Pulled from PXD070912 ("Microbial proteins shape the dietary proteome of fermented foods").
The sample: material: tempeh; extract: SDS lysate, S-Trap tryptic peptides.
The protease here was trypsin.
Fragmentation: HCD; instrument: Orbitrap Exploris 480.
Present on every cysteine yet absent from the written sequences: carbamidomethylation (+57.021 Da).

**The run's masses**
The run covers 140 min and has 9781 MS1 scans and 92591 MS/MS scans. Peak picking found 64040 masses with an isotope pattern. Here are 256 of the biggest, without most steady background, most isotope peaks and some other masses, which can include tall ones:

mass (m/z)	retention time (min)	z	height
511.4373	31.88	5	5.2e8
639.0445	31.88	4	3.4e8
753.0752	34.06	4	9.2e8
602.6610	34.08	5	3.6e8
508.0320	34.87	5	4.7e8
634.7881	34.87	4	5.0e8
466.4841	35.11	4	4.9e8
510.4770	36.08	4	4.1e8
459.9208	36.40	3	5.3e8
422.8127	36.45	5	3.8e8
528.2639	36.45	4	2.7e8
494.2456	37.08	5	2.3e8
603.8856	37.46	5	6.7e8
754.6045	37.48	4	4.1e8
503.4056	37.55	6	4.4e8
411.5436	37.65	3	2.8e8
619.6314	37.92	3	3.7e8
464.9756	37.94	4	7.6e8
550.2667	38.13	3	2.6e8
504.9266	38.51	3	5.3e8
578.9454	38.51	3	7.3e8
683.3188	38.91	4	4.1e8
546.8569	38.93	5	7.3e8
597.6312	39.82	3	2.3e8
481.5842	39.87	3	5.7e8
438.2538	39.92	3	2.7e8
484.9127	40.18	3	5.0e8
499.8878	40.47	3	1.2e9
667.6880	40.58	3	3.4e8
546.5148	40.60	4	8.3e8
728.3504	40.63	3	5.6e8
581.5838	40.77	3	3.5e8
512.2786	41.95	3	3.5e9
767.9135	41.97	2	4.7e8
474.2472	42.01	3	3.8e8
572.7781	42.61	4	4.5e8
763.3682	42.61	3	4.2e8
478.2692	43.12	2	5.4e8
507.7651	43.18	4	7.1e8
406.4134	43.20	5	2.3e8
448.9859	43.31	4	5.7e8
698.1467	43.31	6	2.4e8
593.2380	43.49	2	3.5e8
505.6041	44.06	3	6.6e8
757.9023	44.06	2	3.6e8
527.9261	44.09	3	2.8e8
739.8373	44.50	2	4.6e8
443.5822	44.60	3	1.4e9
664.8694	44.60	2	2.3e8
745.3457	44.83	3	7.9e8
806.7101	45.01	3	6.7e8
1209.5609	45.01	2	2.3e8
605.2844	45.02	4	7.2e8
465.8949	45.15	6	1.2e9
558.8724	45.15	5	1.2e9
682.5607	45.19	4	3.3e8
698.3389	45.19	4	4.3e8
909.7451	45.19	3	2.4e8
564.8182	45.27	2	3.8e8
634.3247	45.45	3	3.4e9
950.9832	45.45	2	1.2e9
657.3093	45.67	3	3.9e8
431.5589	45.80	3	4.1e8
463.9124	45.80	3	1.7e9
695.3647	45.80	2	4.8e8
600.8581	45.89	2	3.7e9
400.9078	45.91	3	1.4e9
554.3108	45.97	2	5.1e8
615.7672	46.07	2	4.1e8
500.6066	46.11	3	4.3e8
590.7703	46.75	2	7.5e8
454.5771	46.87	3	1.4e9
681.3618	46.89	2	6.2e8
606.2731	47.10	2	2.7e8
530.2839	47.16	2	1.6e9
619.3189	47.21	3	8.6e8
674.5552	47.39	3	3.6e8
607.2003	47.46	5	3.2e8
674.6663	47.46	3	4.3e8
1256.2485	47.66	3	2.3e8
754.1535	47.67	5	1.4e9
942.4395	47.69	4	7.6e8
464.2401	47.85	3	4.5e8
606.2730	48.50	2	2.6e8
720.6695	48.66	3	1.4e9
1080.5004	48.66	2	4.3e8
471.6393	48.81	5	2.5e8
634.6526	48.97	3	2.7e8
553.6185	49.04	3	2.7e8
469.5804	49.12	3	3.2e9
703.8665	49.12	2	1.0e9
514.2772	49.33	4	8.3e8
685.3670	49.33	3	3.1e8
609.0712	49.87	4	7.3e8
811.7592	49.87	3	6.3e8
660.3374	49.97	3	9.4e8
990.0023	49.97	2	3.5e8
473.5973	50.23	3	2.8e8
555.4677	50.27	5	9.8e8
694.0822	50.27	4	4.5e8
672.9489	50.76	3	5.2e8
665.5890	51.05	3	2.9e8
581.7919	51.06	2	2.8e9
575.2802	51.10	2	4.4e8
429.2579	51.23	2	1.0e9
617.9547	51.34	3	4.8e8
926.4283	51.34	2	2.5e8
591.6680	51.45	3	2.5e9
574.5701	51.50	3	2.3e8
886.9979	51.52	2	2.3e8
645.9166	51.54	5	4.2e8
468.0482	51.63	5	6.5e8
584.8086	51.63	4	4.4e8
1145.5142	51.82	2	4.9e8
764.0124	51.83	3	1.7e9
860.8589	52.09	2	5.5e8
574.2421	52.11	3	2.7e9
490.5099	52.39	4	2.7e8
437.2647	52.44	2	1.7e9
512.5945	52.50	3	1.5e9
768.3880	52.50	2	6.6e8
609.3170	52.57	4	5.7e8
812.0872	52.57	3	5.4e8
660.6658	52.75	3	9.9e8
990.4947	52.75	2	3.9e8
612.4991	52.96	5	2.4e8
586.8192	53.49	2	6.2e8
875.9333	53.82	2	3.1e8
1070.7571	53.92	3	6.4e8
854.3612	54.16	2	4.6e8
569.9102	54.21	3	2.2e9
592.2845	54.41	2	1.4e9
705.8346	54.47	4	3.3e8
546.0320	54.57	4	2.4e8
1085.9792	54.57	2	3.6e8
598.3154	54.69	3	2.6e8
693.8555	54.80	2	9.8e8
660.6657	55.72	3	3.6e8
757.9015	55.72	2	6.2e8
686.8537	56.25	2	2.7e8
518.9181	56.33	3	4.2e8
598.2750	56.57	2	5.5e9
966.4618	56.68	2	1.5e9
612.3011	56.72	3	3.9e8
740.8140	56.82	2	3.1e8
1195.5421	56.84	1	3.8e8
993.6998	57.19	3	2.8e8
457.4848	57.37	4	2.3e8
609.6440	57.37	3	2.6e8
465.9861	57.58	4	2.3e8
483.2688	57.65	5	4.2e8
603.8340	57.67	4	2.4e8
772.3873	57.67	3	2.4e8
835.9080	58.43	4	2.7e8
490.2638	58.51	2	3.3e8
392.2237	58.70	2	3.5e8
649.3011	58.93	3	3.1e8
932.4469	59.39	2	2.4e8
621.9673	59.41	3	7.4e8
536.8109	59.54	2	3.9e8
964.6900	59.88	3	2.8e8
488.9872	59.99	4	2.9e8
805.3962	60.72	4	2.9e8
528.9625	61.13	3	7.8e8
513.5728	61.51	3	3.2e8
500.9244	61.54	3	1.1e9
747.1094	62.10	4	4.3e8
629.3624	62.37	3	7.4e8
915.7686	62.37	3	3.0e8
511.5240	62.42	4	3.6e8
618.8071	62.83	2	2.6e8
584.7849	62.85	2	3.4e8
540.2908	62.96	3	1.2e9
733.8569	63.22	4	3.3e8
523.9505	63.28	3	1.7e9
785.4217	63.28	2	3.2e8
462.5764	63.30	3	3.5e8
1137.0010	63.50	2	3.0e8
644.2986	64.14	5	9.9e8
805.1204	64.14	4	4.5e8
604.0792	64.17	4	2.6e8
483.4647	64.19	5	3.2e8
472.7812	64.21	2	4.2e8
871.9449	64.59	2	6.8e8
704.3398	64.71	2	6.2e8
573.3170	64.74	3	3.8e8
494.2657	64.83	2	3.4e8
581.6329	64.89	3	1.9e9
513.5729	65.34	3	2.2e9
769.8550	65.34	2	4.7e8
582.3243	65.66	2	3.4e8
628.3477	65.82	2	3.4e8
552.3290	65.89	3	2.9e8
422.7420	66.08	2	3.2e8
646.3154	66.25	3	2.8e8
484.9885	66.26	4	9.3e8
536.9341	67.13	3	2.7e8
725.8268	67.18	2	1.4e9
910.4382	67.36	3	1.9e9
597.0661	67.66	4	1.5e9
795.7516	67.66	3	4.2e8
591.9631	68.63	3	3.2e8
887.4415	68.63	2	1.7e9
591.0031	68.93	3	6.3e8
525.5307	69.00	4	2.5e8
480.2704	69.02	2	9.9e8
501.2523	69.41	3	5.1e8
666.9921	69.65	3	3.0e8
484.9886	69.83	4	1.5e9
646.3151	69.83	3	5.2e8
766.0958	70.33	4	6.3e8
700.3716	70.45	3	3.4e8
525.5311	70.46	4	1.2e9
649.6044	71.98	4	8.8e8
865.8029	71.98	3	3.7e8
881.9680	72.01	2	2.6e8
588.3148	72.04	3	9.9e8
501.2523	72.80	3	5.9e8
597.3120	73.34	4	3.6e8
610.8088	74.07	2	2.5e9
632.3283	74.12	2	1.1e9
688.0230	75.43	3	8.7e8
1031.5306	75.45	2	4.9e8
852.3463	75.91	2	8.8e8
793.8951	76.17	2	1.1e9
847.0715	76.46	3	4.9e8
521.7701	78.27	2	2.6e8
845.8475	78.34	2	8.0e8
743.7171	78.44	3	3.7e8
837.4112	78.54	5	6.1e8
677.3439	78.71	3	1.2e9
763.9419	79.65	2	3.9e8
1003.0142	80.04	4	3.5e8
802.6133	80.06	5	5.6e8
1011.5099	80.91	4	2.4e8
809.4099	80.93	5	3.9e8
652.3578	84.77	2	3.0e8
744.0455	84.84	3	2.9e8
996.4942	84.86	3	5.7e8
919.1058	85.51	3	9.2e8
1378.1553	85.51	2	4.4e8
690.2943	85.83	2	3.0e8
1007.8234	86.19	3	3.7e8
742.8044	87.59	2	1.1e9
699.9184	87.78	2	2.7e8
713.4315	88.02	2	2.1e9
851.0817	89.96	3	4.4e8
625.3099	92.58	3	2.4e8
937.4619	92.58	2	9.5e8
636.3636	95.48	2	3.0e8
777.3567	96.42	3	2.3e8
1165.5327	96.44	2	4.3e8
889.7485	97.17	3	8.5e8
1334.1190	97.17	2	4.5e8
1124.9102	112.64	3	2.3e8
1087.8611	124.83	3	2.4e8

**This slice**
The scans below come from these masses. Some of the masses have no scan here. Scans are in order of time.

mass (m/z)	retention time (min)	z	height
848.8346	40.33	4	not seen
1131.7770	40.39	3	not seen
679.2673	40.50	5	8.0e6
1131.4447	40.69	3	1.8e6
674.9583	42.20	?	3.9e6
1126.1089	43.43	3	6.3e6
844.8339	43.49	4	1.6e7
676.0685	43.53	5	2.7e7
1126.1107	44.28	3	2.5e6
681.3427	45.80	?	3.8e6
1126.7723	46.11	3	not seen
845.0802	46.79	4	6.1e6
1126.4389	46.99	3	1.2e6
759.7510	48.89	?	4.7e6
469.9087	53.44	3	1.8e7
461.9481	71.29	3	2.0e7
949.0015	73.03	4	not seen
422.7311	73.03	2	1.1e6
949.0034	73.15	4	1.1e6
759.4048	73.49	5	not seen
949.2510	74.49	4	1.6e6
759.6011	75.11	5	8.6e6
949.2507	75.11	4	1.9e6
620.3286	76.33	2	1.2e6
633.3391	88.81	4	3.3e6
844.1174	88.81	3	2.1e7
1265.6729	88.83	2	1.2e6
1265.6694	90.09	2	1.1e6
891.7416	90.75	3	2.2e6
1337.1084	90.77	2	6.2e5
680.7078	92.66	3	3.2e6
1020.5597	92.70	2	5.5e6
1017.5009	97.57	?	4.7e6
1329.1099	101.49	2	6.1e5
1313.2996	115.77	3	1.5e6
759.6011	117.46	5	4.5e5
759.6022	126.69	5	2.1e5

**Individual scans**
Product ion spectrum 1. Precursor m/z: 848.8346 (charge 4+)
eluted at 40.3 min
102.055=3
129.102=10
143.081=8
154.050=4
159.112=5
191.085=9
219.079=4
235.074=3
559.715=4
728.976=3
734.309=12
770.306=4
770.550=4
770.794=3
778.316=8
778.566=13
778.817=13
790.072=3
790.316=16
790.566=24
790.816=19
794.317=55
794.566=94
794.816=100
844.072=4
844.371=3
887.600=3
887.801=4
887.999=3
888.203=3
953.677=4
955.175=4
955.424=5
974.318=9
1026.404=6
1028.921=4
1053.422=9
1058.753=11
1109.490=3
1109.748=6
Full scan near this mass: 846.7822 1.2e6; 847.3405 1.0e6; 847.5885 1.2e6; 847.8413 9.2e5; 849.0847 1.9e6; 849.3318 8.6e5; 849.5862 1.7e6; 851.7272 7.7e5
Top candidate: SMPPQCSCEDIRLNSCHSDCKSCM(+15.99)CTR - tentative
Explained peaks: 559.715 [y8^2] | 734.309 [y17^3] | 1026.404 [y24^3] | 1058.753 [y25^3 +P] | 794.317 [y25^4] | 219.079 [b2 +SM] | 770.306 [b7-18] | 191.085 [a2] | 102.055 [imm. E] | 794.566 [y25^4 13C] | 794.816 [y25^4 13C2]

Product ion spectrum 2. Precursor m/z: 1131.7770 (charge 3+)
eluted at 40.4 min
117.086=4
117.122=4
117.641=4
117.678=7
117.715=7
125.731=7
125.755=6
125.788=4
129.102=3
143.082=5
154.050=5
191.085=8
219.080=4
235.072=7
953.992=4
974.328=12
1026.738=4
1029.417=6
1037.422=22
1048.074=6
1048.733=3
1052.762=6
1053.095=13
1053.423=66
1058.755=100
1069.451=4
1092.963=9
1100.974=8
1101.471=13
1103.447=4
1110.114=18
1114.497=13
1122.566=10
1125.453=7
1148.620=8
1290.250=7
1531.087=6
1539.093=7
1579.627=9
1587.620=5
Top candidate: SMPPQCSCEDIRLNSCHSDCKSCM(+15.99)CTR selected as M+1 - doubtful; SM(+15.99)PPQCSCEDIRLNSCHSDCKSCMCTR selected as M+1 - doubtful; SMPP(+15.99)QCSCEDIRLNSCHSDCKSCMCTR selected as M+1 - doubtful
These differ only in where the modification sits.
Explained peaks (top candidate): 1100.974 [y17^2] | 1539.093 [y24^2] | 1587.620 [y25^2 +P] | 1058.755 [y25^3] | 219.080 [b2 +SM] | 191.085 [a2] | 1110.114 [precursor-64^3] | 1125.453 [precursor-18^3] | 1101.471 [y17^2 13C]

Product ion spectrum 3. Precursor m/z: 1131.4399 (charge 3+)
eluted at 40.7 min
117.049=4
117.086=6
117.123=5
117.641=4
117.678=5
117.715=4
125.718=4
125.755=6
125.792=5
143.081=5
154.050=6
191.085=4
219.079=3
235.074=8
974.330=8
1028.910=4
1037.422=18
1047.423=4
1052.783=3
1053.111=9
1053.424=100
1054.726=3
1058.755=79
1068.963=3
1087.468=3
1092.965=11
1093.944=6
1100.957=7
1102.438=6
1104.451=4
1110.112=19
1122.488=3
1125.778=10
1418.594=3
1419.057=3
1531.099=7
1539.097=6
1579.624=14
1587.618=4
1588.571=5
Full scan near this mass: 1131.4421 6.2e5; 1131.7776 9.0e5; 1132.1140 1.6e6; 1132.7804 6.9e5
Top candidate: SM(+15.99)PPQCSCEDIRLNSCHSDCKSCMCTR - tentative
Explained peaks: 1102.438 [y8] | 1092.965 [y17^2] | 1531.099 [y24^2] | 1579.624 [y25^2 +P] | 1053.424 [y25^3] | 235.074 [b2 +SM(+15.99)] | 1110.112 [precursor-64^3] | 1125.778 [precursor-17^3]

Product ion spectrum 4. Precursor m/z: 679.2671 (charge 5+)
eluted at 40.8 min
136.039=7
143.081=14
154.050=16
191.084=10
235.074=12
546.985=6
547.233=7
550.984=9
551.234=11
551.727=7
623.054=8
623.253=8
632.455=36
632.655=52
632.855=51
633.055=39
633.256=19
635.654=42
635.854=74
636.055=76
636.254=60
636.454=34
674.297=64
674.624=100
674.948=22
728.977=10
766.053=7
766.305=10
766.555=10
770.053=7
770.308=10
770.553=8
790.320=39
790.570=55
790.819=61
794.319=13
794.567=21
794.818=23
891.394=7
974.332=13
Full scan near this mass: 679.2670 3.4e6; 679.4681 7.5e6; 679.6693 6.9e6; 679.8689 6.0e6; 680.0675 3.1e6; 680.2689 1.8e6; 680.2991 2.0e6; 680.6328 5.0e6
Top candidate: SM(+15.99)PPQCSCEDIRLNSCHSDCKSCMCTR - tentative
Explained peaks: 551.727 [y8^2] | 728.977 [y17^3] | 632.455 [y25^5] | 235.074 [b2 +SM(+15.99)] | 632.655 [y25^5 13C] | 632.855 [y25^5 13C2] | 633.055 [y25^5 13C3]

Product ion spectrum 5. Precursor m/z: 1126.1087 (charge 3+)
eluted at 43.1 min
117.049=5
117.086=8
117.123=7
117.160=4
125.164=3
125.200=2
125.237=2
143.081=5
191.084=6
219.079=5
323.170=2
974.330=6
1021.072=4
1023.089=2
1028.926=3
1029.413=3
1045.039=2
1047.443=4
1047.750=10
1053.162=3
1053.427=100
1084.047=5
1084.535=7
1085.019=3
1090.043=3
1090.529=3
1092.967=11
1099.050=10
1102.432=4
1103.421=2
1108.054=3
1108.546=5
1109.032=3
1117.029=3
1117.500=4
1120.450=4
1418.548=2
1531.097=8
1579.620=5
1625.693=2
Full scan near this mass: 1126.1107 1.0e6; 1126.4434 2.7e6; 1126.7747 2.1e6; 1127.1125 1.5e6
Top candidate: SMPPQCSCEDIRLNSCHSDCKSCMCTR - tentative
Explained peaks: 1102.432 [y8] | 1092.967 [y17^2] | 1418.548 [y22^2] | 1531.097 [y24^2 +PQ] | 1021.072 [y24^3] | 1579.620 [y25^2 +P] | 1053.427 [y25^3] | 219.079 [b2 +SM] | 191.084 [a2] | 1120.450 [precursor-17^3]

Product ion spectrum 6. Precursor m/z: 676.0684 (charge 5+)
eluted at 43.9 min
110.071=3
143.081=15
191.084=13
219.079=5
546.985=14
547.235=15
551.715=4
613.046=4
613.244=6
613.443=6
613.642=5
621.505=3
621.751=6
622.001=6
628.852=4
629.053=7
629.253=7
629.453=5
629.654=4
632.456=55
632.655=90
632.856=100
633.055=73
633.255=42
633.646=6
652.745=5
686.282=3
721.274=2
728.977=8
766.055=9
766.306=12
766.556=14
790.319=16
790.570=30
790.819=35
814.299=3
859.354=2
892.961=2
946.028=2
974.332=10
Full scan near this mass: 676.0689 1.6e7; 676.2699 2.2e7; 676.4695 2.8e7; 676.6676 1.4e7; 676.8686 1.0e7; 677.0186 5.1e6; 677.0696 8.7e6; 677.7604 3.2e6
Top candidate: SMPPQCSCEDIRLNSCHSDCKSCMCTR - fairly confident
Explained peaks: 814.299 [y6] | 551.715 [y8^2 +CK] | 652.745 [y10^2 +SD] | 721.274 [y11^2 +H] | 728.977 [y17^3] | 946.028 [y22^3] | 613.046 [y24^5 +PQ] | 632.456 [y25^5 +P] | 219.079 [b2 +SM] | 191.084 [a2] | 110.071 [imm. H] | 613.244 [y24^5 13C] | 613.443 [y24^5 13C2] | 613.642 [y24^5 13C3] | 632.655 [y25^5 13C] | 632.856 [y25^5 13C2] | 633.055 [y25^5 13C3]

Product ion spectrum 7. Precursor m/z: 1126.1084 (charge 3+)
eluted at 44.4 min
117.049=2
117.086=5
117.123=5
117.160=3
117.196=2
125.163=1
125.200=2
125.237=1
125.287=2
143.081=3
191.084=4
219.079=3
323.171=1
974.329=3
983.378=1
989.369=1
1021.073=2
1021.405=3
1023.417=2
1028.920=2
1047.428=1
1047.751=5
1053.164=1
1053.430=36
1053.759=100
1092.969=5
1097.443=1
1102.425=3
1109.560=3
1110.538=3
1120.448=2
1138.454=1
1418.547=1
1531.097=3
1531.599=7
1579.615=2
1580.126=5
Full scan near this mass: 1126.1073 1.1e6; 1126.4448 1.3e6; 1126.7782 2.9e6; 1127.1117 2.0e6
Top candidate: SMPPQCSCEDIRLNSCHSDCKSCMCTR - tentative
Explained peaks: 1102.425 [y8] | 1092.969 [y17^2] | 1418.547 [y22^2] | 1531.097 [y24^2 +PQ] | 1021.073 [y24^3] | 1579.615 [y25^2 +P] | 219.079 [b2 +SM] | 191.084 [a2] | 1120.448 [precursor-17^3] | 1021.405 [y24^3 13C] | 1531.599 [y24^2 13C] | 1580.126 [y25^2 13C]

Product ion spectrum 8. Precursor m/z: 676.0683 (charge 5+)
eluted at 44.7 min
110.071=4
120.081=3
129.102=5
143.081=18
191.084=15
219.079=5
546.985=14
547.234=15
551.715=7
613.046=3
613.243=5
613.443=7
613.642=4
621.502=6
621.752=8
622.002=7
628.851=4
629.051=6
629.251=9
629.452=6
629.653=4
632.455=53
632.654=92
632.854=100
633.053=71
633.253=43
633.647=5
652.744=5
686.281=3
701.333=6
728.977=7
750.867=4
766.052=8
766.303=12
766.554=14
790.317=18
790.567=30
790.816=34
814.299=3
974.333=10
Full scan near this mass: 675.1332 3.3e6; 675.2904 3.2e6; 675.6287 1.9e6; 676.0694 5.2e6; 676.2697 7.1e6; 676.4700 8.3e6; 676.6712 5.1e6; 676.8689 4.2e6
The same precursor as scan 6. Recurring here: that scan's b2, y6, y8^2, y10^2, y17^3, y24^5 and y25^5.
Top candidate: SMPPQCSCEDIRLNSCHSDCKSCMCTR - tentative
Explained peaks: 814.299 [y6] | 551.715 [y8^2 +CK] | 652.744 [y10^2 +SD] | 728.977 [y17^3] | 613.046 [y24^5] | 632.455 [y25^5 +P] | 219.079 [b2 +SM] | 191.084 [a2] | 110.071 [imm. H] | 613.243 [y24^5 13C] | 613.443 [y24^5 13C2] | 613.642 [y24^5 13C3] | 632.654 [y25^5 13C] | 632.854 [y25^5 13C2] | 633.053 [y25^5 13C3]

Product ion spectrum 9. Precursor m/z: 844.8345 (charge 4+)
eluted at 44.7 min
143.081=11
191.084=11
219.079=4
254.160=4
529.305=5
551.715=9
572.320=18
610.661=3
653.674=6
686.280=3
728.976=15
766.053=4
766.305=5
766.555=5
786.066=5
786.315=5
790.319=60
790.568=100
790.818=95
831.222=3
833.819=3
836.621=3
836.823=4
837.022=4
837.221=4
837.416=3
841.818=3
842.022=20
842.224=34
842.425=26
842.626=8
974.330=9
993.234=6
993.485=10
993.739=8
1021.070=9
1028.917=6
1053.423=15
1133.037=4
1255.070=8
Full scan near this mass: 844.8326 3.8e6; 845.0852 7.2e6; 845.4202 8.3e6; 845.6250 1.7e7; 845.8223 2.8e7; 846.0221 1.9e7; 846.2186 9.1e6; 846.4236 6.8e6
The same neutral mass as scan 6, at another charge. Shared peaks include scan 6's b2, y8^2 and y17^3.
Top candidate: SMPPQCSCEDIRLNSCHSDCKSCMCTR - tentative
Explained peaks: 551.715 [y8^2] | 728.976 [y17^3] | 1021.070 [y24^3] | 766.053 [y24^4] | 1053.423 [y25^3 +P] | 790.319 [y25^4] | 219.079 [b2 +SM] | 191.084 [a2] | 766.305 [y24^4 13C] | 766.555 [y24^4 13C2] | 790.568 [y25^4 13C] | 790.818 [y25^4 13C2]

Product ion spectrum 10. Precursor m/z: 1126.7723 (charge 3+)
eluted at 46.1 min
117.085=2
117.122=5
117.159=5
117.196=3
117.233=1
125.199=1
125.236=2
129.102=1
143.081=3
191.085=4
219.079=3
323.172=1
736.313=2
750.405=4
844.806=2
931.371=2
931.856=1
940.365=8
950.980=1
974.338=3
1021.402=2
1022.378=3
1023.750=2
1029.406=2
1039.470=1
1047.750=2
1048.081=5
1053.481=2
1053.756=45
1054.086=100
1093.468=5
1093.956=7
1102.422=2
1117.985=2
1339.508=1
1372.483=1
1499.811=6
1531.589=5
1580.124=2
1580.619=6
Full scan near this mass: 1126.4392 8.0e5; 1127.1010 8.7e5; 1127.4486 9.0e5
Top candidate: SMPPQCSCEDIRLN(+0.98)SCHSDCKSCMCTR selected as M+1 - tentative
Explained peaks: 1102.422 [y8] | 844.806 [y13^2] | 1531.589 [y24^2] | 1021.402 [y24^3] | 1580.124 [y25^2 +P] | 219.079 [b2 +SM] | 191.085 [a2] | 1580.619 [y25^2 13C]

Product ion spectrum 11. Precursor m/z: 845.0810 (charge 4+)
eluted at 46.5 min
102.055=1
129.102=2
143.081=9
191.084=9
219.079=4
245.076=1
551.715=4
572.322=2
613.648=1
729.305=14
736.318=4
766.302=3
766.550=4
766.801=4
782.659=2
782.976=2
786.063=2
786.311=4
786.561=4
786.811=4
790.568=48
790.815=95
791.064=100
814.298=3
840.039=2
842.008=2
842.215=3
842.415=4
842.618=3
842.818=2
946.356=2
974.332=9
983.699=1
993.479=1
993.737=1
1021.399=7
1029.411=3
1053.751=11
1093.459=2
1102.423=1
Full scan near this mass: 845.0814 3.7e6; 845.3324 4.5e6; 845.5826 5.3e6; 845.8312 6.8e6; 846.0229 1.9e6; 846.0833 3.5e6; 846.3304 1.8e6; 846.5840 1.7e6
Top candidate: SMPPQCSCEDIRLN(+0.98)SCHSDCKSCMCTR - tentative; SMPPQCSCEDIRLNSCHSDCKSCMCTR selected as M+1 - doubtful
The 1 Da shift has two readings: isotope or deamidation.
Explained peaks (top candidate): 814.298 [y6] | 1102.423 [y8 +CK] | 551.715 [y8^2] | 1093.459 [y17^2] | 729.305 [y17^3] | 946.356 [y22^3] | 1021.399 [y24^3 +PQ] | 766.302 [y24^4] | 1053.751 [y25^3 +P] | 219.079 [b2 +SM] | 191.084 [a2] | 102.055 [imm. E] | 766.550 [y24^4 13C] | 766.801 [y24^4 13C2]

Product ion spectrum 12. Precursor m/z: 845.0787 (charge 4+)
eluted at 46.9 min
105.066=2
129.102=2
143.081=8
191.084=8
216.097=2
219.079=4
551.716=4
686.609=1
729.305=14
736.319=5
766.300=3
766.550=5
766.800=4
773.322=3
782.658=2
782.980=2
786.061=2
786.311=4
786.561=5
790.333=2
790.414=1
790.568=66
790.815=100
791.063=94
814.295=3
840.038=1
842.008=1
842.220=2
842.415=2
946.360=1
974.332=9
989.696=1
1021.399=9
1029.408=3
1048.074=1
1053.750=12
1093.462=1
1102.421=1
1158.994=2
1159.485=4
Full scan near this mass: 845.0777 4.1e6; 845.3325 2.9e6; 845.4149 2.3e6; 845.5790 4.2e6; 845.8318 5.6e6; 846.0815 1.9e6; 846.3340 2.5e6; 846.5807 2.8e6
Top candidate: SMPPQCSCEDIRLN(+0.98)SCHSDCKSCMCTR - tentative
Explained peaks: 814.295 [y6] | 1102.421 [y8 +CK] | 551.716 [y8^2] | 1093.462 [y17^2] | 729.305 [y17^3] | 946.360 [y22^3] | 1021.399 [y24^3 +PQ] | 766.300 [y24^4] | 1053.750 [y25^3 +P] | 790.568 [y25^4] | 219.079 [b2 +SM] | 191.084 [a2] | 766.550 [y24^4 13C] | 766.800 [y24^4 13C2] | 790.815 [y25^4 13C] | 791.063 [y25^4 13C2]

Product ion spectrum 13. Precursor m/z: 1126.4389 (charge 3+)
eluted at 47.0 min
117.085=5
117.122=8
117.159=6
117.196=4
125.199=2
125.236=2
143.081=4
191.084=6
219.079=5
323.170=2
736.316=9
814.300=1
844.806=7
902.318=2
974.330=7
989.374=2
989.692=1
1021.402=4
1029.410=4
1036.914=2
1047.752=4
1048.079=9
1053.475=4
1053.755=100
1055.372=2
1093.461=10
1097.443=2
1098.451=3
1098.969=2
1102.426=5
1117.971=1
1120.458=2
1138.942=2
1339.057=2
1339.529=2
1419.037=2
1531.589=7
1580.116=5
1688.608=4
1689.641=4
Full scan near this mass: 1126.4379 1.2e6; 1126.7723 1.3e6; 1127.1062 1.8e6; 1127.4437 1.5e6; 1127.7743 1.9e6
Top candidate: SMPPQCSCEDIRLN(+0.98)SCHSDCKSCMCTR - fairly confident
Explained peaks: 814.300 [y6] | 1102.426 [y8 +CK] | 1688.608 [y13] | 844.806 [y13^2] | 902.318 [y14^2 +N(+0.98)] | 1036.914 [y16^2 +RL] | 1093.461 [y17^2 +I] | 1419.037 [y22^2] | 1531.589 [y24^2 +PQ] | 1021.402 [y24^3] | 1580.116 [y25^2 +P] | 219.079 [b2 +SM] | 191.084 [a2] | 323.170 [internal PPQ]

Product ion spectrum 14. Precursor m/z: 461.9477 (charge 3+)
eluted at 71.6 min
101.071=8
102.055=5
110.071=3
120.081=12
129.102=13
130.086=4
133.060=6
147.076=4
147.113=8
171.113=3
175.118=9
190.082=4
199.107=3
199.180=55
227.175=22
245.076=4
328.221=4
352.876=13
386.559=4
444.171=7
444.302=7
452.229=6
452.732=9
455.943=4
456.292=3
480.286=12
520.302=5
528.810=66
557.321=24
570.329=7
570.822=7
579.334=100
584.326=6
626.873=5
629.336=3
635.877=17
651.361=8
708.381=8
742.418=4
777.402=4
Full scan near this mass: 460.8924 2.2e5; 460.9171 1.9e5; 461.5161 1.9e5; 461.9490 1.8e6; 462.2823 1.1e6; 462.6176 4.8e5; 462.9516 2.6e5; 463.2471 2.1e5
Top candidate: LITPSILSDRLR - confident
Explained peaks: 175.118 [y1 +R] | 444.302 [y3 +RL] | 480.286 [y8^2] | 528.810 [y9^2 +P] | 352.876 [y9^3] | 579.334 [y10^2 +T] | 386.559 [y10^3] | 635.877 [y11^2 +I] | 227.175 [b2 +LI] | 328.221 [b3 +T] | 629.336 [y5-17] | 742.418 [y6-17] | 520.302 [y9-17^2] | 570.329 [y10-18^2] | 570.822 [y10-17^2] | 626.873 [y11-18^2] | 199.180 [a2] | 455.943 [precursor-18^3] | 171.113 [internal TP-28] | 199.107 [internal TP]

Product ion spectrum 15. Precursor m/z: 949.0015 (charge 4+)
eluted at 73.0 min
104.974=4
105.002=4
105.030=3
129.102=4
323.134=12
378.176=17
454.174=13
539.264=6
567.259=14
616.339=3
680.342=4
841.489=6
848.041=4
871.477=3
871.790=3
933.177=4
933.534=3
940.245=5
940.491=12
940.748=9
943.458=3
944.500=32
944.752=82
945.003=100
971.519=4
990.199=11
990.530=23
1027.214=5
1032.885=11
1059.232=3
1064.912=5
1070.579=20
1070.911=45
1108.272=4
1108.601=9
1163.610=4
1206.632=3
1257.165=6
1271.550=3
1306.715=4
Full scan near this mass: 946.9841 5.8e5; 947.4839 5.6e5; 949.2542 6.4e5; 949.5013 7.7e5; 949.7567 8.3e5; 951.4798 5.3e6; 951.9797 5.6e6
Top candidate: QPNMILQGDAIVTSSGKLQLNKVDENGTPKPSSLGR - fairly confident
Explained peaks: 616.339 [y6] | 841.489 [y8 +PK] | 1206.632 [y23^2] | 1257.165 [y24^2 +T] | 1306.715 [y25^2 +V] | 871.477 [y25^3] | 990.199 [y29^3] | 1032.885 [y30^3 +Q] | 1070.579 [y31^3 +L] | 1108.272 [y32^3 +I] | 323.134 [b3-17] | 454.174 [b4-17] | 567.259 [b5-17] | 680.342 [b6-17] | 1163.610 [b11-18] | 944.500 [precursor-18^4] | 944.752 [precursor-17^4] | 945.003 [precursor-17^4 13C] | 990.530 [y29^3 13C] | 1070.911 [y31^3 13C] | 1108.601 [y32^3 13C]

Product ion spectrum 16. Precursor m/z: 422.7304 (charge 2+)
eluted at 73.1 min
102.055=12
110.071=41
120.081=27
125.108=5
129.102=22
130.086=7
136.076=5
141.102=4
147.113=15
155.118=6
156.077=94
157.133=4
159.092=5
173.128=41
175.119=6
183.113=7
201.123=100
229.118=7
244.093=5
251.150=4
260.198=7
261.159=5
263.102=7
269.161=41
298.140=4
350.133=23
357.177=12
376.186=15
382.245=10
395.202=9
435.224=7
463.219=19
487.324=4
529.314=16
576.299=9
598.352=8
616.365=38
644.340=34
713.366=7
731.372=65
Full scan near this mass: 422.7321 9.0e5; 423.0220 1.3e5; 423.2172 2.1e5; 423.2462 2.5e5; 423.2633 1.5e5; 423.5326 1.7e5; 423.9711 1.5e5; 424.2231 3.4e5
Top candidate: LSDFLLH - confident
Explained peaks: 156.077 [y1 +H] | 269.161 [y2 +L] | 382.245 [y3 +L] | 529.314 [y4 +F] | 644.340 [y5 +D] | 731.372 [y6 +S] | 201.123 [b2 +LS] | 463.219 [b4 +DF] | 576.299 [b5 +L] | 251.150 [y2-18] | 713.366 [y6-18] | 183.113 [b2-18] | 298.140 [b3-18] | 173.128 [a2] | 435.224 [a4] | 261.159 [internal FL] | 263.102 [internal DF] | 350.133 [internal SDF] | 376.186 [internal DFL] | 110.071 [imm. H] | 120.081 [imm. F]

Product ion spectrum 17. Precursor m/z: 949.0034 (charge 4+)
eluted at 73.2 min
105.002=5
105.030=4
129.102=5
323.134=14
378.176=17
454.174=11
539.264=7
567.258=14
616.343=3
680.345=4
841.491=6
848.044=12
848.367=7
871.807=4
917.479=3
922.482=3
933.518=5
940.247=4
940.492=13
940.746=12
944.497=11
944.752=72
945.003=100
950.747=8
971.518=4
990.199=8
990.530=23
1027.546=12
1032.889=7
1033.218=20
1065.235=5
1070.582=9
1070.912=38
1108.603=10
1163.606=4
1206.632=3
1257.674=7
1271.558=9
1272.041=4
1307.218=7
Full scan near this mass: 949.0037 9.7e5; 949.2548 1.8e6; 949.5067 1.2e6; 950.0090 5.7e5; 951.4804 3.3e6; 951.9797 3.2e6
Same precursor as scan 15 and at about the same time. The peaks in common include scan 15's y6, y8, y29^3, y30^3 and y31^3.
Top candidate: QPNMILQGDAIVTSSGKLQLNKVDENGTPKPSSLGR - tentative
Explained peaks: 616.343 [y6] | 841.491 [y8 +PK] | 990.199 [y29^3] | 1032.889 [y30^3 +Q] | 1070.582 [y31^3 +L] | 323.134 [b3-17] | 454.174 [b4-17] | 567.258 [b5-17] | 680.345 [b6-17] | 1163.606 [b11-18] | 944.497 [precursor-18^4] | 944.752 [precursor-17^4] | 945.003 [precursor-17^4 13C] | 990.530 [y29^3 13C] | 1033.218 [y30^3 13C]

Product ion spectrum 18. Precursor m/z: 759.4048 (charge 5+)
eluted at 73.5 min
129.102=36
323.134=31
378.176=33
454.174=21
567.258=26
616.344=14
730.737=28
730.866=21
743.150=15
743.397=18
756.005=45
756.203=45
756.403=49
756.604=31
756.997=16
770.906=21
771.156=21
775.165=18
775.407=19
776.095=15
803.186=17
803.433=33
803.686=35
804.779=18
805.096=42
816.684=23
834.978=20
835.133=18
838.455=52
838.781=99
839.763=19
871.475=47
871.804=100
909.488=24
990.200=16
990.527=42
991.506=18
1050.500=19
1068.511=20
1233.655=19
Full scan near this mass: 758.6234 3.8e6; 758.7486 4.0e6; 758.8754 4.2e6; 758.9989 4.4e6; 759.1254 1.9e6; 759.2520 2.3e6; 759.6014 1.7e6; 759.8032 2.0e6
The same neutral mass as scan 15, in a different charge state and at about the same time. Shared peaks include scan 15's y6, y25^3 and y29^3.
Top candidate: QPNMILQGDAIVTSSGKLQLNKVDENGTPKPSSLGR - tentative
Explained peaks: 616.344 [y6] | 804.779 [y23^3] | 838.455 [y24^3 +T] | 871.475 [y25^3 +V] | 990.200 [y29^3] | 1068.511 [b10] | 323.134 [b3-17] | 454.174 [b4-17] | 567.258 [b5-17] | 1050.500 [b10-18] | 756.005 [precursor-17^5] | 756.203 [precursor-17^5 13C] | 756.403 [precursor-17^5 13C2] | 756.604 [precursor-17^5 13C3] | 871.804 [y25^3 13C] | 990.527 [y29^3 13C]

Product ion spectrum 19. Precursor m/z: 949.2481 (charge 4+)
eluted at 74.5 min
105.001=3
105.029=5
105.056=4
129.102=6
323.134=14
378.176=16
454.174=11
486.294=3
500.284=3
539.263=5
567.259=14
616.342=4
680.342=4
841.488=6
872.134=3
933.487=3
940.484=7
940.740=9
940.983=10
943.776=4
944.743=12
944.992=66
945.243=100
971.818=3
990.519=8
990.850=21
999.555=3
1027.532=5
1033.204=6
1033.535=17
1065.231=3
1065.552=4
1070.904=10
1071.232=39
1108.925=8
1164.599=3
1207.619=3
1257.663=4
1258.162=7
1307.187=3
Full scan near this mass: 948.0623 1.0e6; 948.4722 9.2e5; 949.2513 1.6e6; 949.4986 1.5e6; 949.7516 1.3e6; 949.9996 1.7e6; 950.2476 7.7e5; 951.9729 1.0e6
Against scan 15, the neutral mass is about 0.99 Da heavier. The peaks in common include scan 15's y6 and y8. Shifted by that mass, divided by the ion's charge: that scan's y24^2 to 1257.663, y25^2 to 1307.187, y29^3 to 990.519, y30^3 to 1033.204, y31^3 to 1070.904.
Top candidate: QPNMILQGDAIVTSSGKLQLNKVDEN(+0.98)GTPKPSSLGR - leaning; QPNMILQGDAIVTSSGKLQLN(+0.98)KVDENGTPKPSSLGR - doubtful
These differ only in where the modification sits.
Explained peaks (top candidate): 616.342 [y6] | 841.488 [y8 +PK] | 999.555 [y10 +GT] | 500.284 [y10^2] | 1027.532 [y19^2] | 1257.663 [y24^2] | 1307.187 [y25^2 +V] | 990.519 [y29^3] | 1033.204 [y30^3 +Q] | 1070.904 [y31^3 +L] | 323.134 [b3-17] | 454.174 [b4-17] | 567.259 [b5-17] | 680.342 [b6-17] | 944.743 [precursor-18^4] | 944.992 [precursor-17^4] | 945.243 [precursor-17^4 13C] | 990.850 [y29^3 13C] | 1033.535 [y30^3 13C] | 1258.162 [y24^2 13C]

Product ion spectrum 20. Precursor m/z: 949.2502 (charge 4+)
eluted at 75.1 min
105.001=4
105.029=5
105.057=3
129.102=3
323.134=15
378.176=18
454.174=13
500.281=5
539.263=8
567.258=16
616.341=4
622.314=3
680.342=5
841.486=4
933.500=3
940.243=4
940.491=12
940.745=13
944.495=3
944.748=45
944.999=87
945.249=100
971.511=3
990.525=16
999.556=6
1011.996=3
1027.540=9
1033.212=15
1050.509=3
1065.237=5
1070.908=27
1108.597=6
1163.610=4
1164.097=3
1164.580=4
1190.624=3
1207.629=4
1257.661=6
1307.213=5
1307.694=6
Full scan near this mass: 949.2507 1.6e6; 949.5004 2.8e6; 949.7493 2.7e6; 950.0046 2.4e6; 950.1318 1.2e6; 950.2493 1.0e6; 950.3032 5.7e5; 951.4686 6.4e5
Relative to scan 15, the neutral mass is about 0.99 Da heavier. Shared peaks include scan 15's y6 and y8. Moved by the same mass, divided by the ion's charge: scan 15's y24^2 to 1257.661, y25^2 to 1307.213, y29^3 to 990.525, y30^3 to 1033.212, y31^3 to 1070.908.
Top candidate: QPNMILQGDAIVTSSGKLQLNKVDEN(+0.98)GTPKPSSLGR - fairly confident
Explained peaks: 616.341 [y6] | 841.486 [y8 +PK] | 999.556 [y10 +GT] | 500.281 [y10^2] | 622.314 [y12^2 +EN(+0.98)] | 1027.540 [y19^2] | 1163.610 [y22^2 +SGK] | 1257.661 [y24^2 +TS] | 1307.213 [y25^2 +V] | 971.511 [y28^3 +DAI] | 990.525 [y29^3 +G] | 1033.212 [y30^3 +Q] | 1070.908 [y31^3 +L] | 1108.597 [y32^3 +I] | 323.134 [b3-17] | 454.174 [b4-17] | 567.258 [b5-17] | 680.342 [b6-17] | 1050.509 [b10-18] | 1164.580 [b11-17] | 944.748 [precursor-18^4] | 944.999 [precursor-17^4] | 945.249 [precursor-17^4 13C]

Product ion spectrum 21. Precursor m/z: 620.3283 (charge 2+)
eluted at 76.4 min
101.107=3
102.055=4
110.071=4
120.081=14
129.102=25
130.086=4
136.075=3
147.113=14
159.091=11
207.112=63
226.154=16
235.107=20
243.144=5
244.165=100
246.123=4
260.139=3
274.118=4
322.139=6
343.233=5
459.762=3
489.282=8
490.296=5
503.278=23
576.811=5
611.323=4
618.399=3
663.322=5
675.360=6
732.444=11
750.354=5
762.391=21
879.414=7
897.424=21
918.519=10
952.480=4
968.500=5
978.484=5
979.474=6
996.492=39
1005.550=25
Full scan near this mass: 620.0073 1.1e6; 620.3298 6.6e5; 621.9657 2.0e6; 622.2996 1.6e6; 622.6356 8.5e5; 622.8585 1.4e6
Top candidate: SFSWNKFVPK - confident
Explained peaks: 147.113 [y1 +K] | 244.165 [y2 +P] | 343.233 [y3 +V] | 490.296 [y4 +F] | 618.399 [y5 +K] | 732.444 [y6 +N] | 918.519 [y7 +W] | 459.762 [y7^2] | 1005.550 [y8 +S] | 503.278 [y8^2] | 576.811 [y9^2 +F] | 235.107 [b2 +SF] | 322.139 [b3 +S] | 750.354 [b6 +WNK] | 897.424 [b7 +F] | 996.492 [b8 +V] | 129.102 [y1-18] | 130.086 [y1-17] | 226.154 [y2-18] | 879.414 [b7-18] | 978.484 [b8-18] | 207.112 [a2] | 968.500 [a8] | 611.323 [precursor-18^2] | 243.144 [internal NK] | 246.123 [internal SW-28] | 274.118 [internal SW] | 489.282 [internal NKFV] | 101.107 [imm. K] | 120.081 [imm. F] | 159.091 [imm. W]

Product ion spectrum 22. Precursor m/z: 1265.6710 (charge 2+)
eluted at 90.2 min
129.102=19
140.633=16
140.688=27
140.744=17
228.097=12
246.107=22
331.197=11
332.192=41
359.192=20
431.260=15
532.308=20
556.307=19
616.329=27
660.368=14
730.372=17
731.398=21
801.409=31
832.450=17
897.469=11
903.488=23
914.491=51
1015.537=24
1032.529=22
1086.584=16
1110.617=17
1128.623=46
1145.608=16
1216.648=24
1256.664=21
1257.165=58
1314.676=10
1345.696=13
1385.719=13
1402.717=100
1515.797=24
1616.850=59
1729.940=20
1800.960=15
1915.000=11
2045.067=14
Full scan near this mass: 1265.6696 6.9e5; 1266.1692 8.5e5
Top candidate: SSAIKENAITIGEALEATAQTVGQK - confident
Explained peaks: 332.192 [y3 +GQK] | 431.260 [y4 +V] | 532.308 [y5 +T] | 660.368 [y6 +Q] | 731.398 [y7 +A] | 832.450 [y8 +T] | 903.488 [y9 +A] | 1032.529 [y10 +E] | 1145.608 [y11 +L] | 1216.648 [y12 +A] | 1345.696 [y13 +E] | 1402.717 [y14 +G] | 1515.797 [y15 +I] | 1616.850 [y16 +T] | 1729.940 [y17 +I] | 1800.960 [y18 +A] | 1915.000 [y19 +N] | 1086.584 [y21^2 +KE] | 246.107 [b3 +SSA] | 359.192 [b4 +I] | 616.329 [b6 +KE] | 730.372 [b7 +N] | 801.409 [b8 +A] | 914.491 [b9 +I] | 1015.537 [b10 +T] | 1128.623 [b11 +I] | 1314.676 [b13 +GE] | 1385.719 [b14 +A] | 129.102 [y1-18] | 228.097 [b3-18] | 897.469 [b9-17] | 1110.617 [b11-18] | 331.197 [a4] | 1256.664 [precursor-18^2] | 1257.165 [precursor-17^2]

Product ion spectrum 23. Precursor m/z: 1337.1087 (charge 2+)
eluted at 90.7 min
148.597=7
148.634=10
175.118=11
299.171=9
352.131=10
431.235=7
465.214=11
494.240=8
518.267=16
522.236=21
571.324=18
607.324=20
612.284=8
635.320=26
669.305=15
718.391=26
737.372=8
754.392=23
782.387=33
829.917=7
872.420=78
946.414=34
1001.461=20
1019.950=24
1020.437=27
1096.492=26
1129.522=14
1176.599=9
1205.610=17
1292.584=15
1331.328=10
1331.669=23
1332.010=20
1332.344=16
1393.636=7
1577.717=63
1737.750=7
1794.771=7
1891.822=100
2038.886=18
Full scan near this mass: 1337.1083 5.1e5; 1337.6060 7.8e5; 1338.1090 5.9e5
Top candidate: GIFGM(+15.99)IFPGCPSTYQEPQESQQR - confident
Explained peaks: 175.118 [y1 +R] | 431.235 [y3 +QQ] | 518.267 [y4 +S] | 872.420 [y7 +PQE] | 1001.461 [y8 +E] | 1129.522 [y9 +Q] | 1292.584 [y10 +Y] | 1393.636 [y11 +T] | 1577.717 [y13 +PS] | 1737.750 [y14 +C] | 1794.771 [y15 +G] | 1891.822 [y16 +P] | 946.414 [y16^2] | 2038.886 [y17 +F] | 1019.950 [y17^2] | 522.236 [b5] | 635.320 [b6 +I] | 782.387 [b7 +F] | 1096.492 [b10 +PGC] | 571.324 [b6-64] | 718.391 [b7-64] | 494.240 [a5] | 607.324 [a6] | 754.392 [a7] | 352.131 [internal FGM(+15.99)] | 465.214 [internal IFGM(+15.99)]

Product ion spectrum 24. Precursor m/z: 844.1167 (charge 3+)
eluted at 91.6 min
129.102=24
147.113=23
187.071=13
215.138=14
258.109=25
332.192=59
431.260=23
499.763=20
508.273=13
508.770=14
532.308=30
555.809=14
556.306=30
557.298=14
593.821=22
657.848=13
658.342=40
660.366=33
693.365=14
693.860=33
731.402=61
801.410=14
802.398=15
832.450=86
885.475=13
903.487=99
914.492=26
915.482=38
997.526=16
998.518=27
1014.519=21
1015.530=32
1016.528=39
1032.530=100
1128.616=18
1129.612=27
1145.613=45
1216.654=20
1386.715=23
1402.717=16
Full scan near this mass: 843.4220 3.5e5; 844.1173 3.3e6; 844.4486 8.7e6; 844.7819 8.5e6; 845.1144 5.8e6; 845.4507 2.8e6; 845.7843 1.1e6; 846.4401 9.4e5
Same neutral mass as scan 22, at another charge. Recurring here: that scan's y6, y7, y8, y9, y10, y11, y12 and y14.
Top candidate: SSAIKENAITIGEALEATAQTVGQK - confident
Explained peaks: 147.113 [y1 +K] | 332.192 [y3 +GQ] | 431.260 [y4 +V] | 532.308 [y5 +T] | 660.366 [y6 +Q] | 731.402 [y7 +A] | 832.450 [y8 +T] | 903.487 [y9 +A] | 1032.530 [y10 +E] | 1145.613 [y11 +L] | 1216.654 [y12 +A] | 1402.717 [y14 +GE] | 801.410 [b8] | 914.492 [b9 +I] | 1015.530 [b10 +T] | 508.273 [b10^2] | 1128.616 [b11 +I] | 657.848 [b13^2 +GE] | 693.365 [b14^2 +A] | 129.102 [y1-18] | 885.475 [y9-18] | 1014.519 [y10-18] | 997.526 [b10-18] | 998.518 [b10-17] | 499.763 [b10-17^2] | 555.809 [b11-18^2] | 556.306 [b11-17^2] | 187.071 [internal GE] | 215.138 [internal IT] | 258.109 [internal GEA] | 1016.528 [b10 13C]

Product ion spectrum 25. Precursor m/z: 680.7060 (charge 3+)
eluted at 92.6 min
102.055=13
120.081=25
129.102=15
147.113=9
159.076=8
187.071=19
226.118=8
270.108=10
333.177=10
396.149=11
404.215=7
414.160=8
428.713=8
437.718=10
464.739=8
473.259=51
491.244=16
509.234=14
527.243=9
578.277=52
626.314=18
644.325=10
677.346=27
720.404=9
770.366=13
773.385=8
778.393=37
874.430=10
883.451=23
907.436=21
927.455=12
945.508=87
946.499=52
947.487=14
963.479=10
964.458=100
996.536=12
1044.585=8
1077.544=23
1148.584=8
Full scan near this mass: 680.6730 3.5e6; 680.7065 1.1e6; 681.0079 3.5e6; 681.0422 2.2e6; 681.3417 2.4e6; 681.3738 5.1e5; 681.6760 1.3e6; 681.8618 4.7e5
Top candidate: GELQEGGVLIVPQNFAVAAK - fairly confident
Explained peaks: 147.113 [y1 +K] | 720.404 [y7] | 945.508 [y9 +PQ] | 473.259 [y9^2] | 1044.585 [y10 +V] | 187.071 [b2 +GE] | 770.366 [b8] | 883.451 [b9 +L] | 996.536 [b10 +I] | 129.102 [y1-18] | 159.076 [a2] | 102.055 [imm. E] | 120.081 [imm. F]

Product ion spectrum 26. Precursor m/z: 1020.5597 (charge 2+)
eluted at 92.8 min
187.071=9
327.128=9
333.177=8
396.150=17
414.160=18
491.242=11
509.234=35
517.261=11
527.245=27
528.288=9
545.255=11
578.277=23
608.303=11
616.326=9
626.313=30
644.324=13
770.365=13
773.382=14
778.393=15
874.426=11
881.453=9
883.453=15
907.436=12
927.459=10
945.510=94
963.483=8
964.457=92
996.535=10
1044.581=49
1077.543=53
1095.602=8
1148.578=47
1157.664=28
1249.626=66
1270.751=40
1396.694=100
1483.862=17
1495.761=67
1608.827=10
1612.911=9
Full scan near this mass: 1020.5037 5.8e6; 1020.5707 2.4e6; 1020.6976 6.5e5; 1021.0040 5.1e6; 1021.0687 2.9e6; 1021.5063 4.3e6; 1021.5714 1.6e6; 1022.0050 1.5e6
Same neutral mass as scan 25, in a different charge state and at about the same time. The peaks in common include that scan's b2, b8, b9, b10, y9 and y10.
Top candidate: GELQEGGVLIVPQNFAVAAK - fairly confident
Explained peaks: 945.510 [y9] | 1044.581 [y10 +V] | 1157.664 [y11 +I] | 1270.751 [y12 +L] | 1483.862 [y15 +GGV] | 1612.911 [y16 +E] | 187.071 [b2 +GE] | 770.365 [b8] | 883.453 [b9 +L] | 996.535 [b10 +I] | 1095.602 [b11 +V]

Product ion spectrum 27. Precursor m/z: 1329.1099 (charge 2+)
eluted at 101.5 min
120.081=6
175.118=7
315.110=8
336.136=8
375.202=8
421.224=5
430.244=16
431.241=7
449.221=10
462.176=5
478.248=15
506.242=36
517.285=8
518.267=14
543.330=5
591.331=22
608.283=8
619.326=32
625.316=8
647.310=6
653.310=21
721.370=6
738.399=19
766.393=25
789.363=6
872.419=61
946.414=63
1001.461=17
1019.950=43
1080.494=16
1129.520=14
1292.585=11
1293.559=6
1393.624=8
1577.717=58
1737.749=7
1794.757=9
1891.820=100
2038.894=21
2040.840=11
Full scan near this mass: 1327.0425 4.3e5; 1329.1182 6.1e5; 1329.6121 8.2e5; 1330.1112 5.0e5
Compared with scan 23, the neutral mass is about 16.00 Da lighter. The peaks in common include scan 23's y11, y13, y14, y15, y16, y16^2, y17 and y17^2. Shifted by that mass: that scan's b5 to 506.242, b6 to 619.326, b7 to 766.393, b10 to 1080.494.
Top candidate: GIFGMIFPGCPSTYQEPQESQQR - confident
Explained peaks: 175.118 [y1 +R] | 518.267 [y4 +SQQ] | 647.310 [y5 +E] | 872.419 [y7 +PQ] | 1001.461 [y8 +E] | 1129.520 [y9 +Q] | 1292.585 [y10 +Y] | 1393.624 [y11 +T] | 1577.717 [y13 +PS] | 789.363 [y13^2] | 1737.749 [y14 +C] | 1794.757 [y15 +G] | 1891.820 [y16 +P] | 946.414 [y16^2] | 2038.894 [y17 +F] | 1019.950 [y17^2] | 375.202 [b4] | 506.242 [b5 +M] | 619.326 [b6 +I] | 766.393 [b7 +F] | 1080.494 [b10 +PGC] | 478.248 [a5] | 591.331 [a6] | 738.399 [a7] | 315.110 [internal PGC] | 336.136 [internal FGM] | 449.221 [internal IFGM] | 120.081 [imm. F]

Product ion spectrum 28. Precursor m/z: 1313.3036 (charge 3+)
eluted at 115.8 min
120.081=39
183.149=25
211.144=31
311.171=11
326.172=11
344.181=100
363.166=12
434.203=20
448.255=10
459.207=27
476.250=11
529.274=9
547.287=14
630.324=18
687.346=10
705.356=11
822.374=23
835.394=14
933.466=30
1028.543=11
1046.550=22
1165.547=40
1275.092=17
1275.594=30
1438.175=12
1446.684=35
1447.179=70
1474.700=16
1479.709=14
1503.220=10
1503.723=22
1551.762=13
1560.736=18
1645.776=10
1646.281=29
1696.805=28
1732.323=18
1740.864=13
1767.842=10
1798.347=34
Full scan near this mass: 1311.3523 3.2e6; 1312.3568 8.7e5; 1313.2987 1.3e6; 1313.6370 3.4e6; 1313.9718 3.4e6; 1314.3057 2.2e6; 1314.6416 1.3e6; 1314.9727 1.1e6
Top candidate: VSTPHNHNAFASFAFSRYAHSLPFATVEAEEISGSR selected as M+3 - doubtful
Explained peaks: 1165.547 [b21^2] | 1479.709 [b27^2] | 630.324 [y6-18] | 1474.700 [y14-18] | 120.081 [imm. F]

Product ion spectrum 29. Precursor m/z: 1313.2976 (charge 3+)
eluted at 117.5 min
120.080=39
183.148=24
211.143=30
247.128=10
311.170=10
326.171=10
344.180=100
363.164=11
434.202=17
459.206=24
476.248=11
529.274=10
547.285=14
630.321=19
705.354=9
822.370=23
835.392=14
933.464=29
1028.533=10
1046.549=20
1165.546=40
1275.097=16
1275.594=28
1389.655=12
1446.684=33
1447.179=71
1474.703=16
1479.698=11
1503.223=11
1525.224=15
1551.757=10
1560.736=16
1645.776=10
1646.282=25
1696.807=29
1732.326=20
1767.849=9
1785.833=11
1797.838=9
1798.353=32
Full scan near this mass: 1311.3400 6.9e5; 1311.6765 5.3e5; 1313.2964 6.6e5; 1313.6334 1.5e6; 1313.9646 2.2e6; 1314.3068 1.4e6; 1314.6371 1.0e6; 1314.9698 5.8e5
Top candidate: VSTPHNHNAFASFAFSRYAHSLPFATVEAEEISGSR selected as M+3 - doubtful; VSTPHN(+0.98)HNAFASFAFSRYAHSLPFATVEAEEISGSR selected as M+2 - doubtful; VSTPHNHN(+0.98)AFASFAFSRYAHSLPFATVEAEEISGSR selected as M+2 - doubtful
The 1 Da shift has two readings: isotope or deamidation.
Explained peaks (top candidate): 1165.546 [b21^2] | 1479.698 [b27^2] | 630.321 [y6-18] | 1474.703 [y14-18] | 120.080 [imm. F]

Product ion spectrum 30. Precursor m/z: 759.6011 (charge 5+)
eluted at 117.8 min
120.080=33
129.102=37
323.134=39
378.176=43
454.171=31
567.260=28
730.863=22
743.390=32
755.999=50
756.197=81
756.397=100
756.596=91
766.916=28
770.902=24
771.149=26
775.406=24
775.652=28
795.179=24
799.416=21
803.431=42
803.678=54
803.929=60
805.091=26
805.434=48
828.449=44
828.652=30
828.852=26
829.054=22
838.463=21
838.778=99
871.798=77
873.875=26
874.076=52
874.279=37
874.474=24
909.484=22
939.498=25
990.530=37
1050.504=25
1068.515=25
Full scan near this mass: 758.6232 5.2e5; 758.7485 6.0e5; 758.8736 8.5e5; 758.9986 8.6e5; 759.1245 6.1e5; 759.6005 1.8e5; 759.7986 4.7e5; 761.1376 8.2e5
Top candidate: QPNMILQGDAIVTSSGKLQLNKVDEN(+0.98)GTPKPSSLGR - doubtful; QPNMILQGDAIVTSSGKLQLN(+0.98)KVDENGTPKPSSLGR - doubtful
These differ only in where the modification sits.
Explained peaks (top candidate): 805.091 [y23^3] | 838.778 [y24^3 +T] | 871.798 [y25^3 +V] | 909.484 [y26^3 +I] | 990.530 [y29^3 +GDA] | 1068.515 [b10] | 323.134 [b3-17] | 454.171 [b4-17] | 567.260 [b5-17] | 1050.504 [b10-18] | 755.999 [precursor-18^5] | 756.197 [precursor-17^5] | 756.397 [precursor-17^5 13C] | 756.596 [precursor-17^5 13C2]

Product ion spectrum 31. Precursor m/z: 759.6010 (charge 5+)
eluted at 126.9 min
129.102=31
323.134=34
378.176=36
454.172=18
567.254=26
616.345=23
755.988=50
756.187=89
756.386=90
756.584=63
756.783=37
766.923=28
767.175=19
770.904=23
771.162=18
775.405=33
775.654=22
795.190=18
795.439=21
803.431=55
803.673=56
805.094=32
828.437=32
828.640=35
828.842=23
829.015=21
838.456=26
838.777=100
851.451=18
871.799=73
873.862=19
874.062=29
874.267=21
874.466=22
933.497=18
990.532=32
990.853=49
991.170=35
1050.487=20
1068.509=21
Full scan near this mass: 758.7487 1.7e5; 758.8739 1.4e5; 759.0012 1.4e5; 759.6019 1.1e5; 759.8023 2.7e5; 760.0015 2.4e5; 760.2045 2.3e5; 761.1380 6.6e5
Top candidate: QPNMILQGDAIVTSSGKLQLNKVDEN(+0.98)GTPKPSSLGR - doubtful; QPNMILQGDAIVTSSGKLQLN(+0.98)KVDENGTPKPSSLGR - doubtful
These differ only in where the modification sits.
Explained peaks (top candidate): 616.345 [y6] | 805.094 [y23^3] | 838.777 [y24^3 +T] | 871.799 [y25^3 +V] | 990.532 [y29^3] | 1068.509 [b10] | 323.134 [b3-17] | 454.172 [b4-17] | 567.254 [b5-17] | 1050.487 [b10-18] | 755.988 [precursor-18^5] | 756.187 [precursor-17^5] | 756.386 [precursor-17^5 13C] | 756.584 [precursor-17^5 13C2] | 756.783 [precursor-17^5 13C3]

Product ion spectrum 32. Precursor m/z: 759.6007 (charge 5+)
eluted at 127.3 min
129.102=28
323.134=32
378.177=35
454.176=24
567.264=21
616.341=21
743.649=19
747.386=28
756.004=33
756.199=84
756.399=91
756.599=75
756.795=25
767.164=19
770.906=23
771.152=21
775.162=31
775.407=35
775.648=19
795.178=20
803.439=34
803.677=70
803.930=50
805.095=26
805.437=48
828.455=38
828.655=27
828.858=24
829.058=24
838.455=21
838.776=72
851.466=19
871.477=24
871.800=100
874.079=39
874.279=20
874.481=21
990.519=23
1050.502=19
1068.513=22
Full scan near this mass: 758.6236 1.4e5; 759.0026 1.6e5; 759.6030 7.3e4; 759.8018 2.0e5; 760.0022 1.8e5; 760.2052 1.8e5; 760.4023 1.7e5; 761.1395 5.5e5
Top candidate: QPNMILQGDAIVTSSGKLQLNKVDEN(+0.98)GTPKPSSLGR - doubtful; QPNMILQGDAIVTSSGKLQLN(+0.98)KVDENGTPKPSSLGR - doubtful
These differ only in where the modification sits.
Explained peaks (top candidate): 616.341 [y6] | 805.095 [y23^3] | 838.776 [y24^3 +T] | 871.800 [y25^3 +V] | 990.519 [y29^3] | 1068.513 [b10] | 323.134 [b3-17] | 454.176 [b4-17] | 567.264 [b5-17] | 1050.502 [b10-18] | 756.004 [precursor-18^5] | 756.199 [precursor-17^5] | 756.399 [precursor-17^5 13C] | 756.599 [precursor-17^5 13C2] | 756.795 [precursor-17^5 13C3]

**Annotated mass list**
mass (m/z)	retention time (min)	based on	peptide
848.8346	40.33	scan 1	SMPPQCSCEDIRLNSCHSDCKSCM(+15.99)CTR (uncertain)
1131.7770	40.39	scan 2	SMPPQCSCEDIRLNSCHSDCKSCM(+15.99)CTR selected as M+1 (only a guess)
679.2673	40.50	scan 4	SM(+15.99)PPQCSCEDIRLNSCHSDCKSCMCTR (uncertain)
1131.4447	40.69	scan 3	SM(+15.99)PPQCSCEDIRLNSCHSDCKSCMCTR (uncertain)
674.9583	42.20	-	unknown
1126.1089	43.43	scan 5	SMPPQCSCEDIRLNSCHSDCKSCMCTR (uncertain)
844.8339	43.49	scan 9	SMPPQCSCEDIRLNSCHSDCKSCMCTR (uncertain)
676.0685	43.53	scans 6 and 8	SMPPQCSCEDIRLNSCHSDCKSCMCTR
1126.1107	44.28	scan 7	SMPPQCSCEDIRLNSCHSDCKSCMCTR (uncertain)
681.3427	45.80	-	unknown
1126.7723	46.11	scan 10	SMPPQCSCEDIRLN(+0.98)SCHSDCKSCMCTR selected as M+1 (uncertain)
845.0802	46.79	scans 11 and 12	SMPPQCSCEDIRLN(+0.98)SCHSDCKSCMCTR (only a guess)
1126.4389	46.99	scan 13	SMPPQCSCEDIRLN(+0.98)SCHSDCKSCMCTR
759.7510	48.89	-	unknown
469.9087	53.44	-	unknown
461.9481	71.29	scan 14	LITPSILSDRLR
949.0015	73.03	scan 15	QPNMILQGDAIVTSSGKLQLNKVDENGTPKPSSLGR
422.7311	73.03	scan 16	LSDFLLH
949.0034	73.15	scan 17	QPNMILQGDAIVTSSGKLQLNKVDENGTPKPSSLGR (uncertain)
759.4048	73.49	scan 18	QPNMILQGDAIVTSSGKLQLNKVDENGTPKPSSLGR (uncertain)
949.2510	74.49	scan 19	QPNMILQGDAIVTSSGKLQLNKVDEN(+0.98)GTPKPSSLGR (uncertain)
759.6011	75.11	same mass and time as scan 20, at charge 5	QPNMILQGDAIVTSSGKLQLNKVDEN(+0.98)GTPKPSSLGR
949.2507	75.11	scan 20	QPNMILQGDAIVTSSGKLQLNKVDEN(+0.98)GTPKPSSLGR
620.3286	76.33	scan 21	SFSWNKFVPK
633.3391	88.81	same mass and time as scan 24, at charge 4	SSAIKENAITIGEALEATAQTVGQK
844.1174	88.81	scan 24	SSAIKENAITIGEALEATAQTVGQK
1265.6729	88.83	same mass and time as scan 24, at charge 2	SSAIKENAITIGEALEATAQTVGQK
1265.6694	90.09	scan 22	SSAIKENAITIGEALEATAQTVGQK
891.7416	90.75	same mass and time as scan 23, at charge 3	GIFGM(+15.99)IFPGCPSTYQEPQESQQR
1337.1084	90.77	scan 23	GIFGM(+15.99)IFPGCPSTYQEPQESQQR
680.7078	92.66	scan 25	GELQEGGVLIVPQNFAVAAK
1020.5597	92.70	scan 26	GELQEGGVLIVPQNFAVAAK
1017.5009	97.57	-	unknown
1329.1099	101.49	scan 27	GIFGMIFPGCPSTYQEPQESQQR
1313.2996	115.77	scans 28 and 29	VSTPHNHNAFASFAFSRYAHSLPFATVEAEEISGSR selected as M+3 (only a guess)
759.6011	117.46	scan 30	QPNMILQGDAIVTSSGKLQLNKVDEN(+0.98)GTPKPSSLGR (only a guess)
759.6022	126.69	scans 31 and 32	QPNMILQGDAIVTSSGKLQLNKVDEN(+0.98)GTPKPSSLGR (only a guess)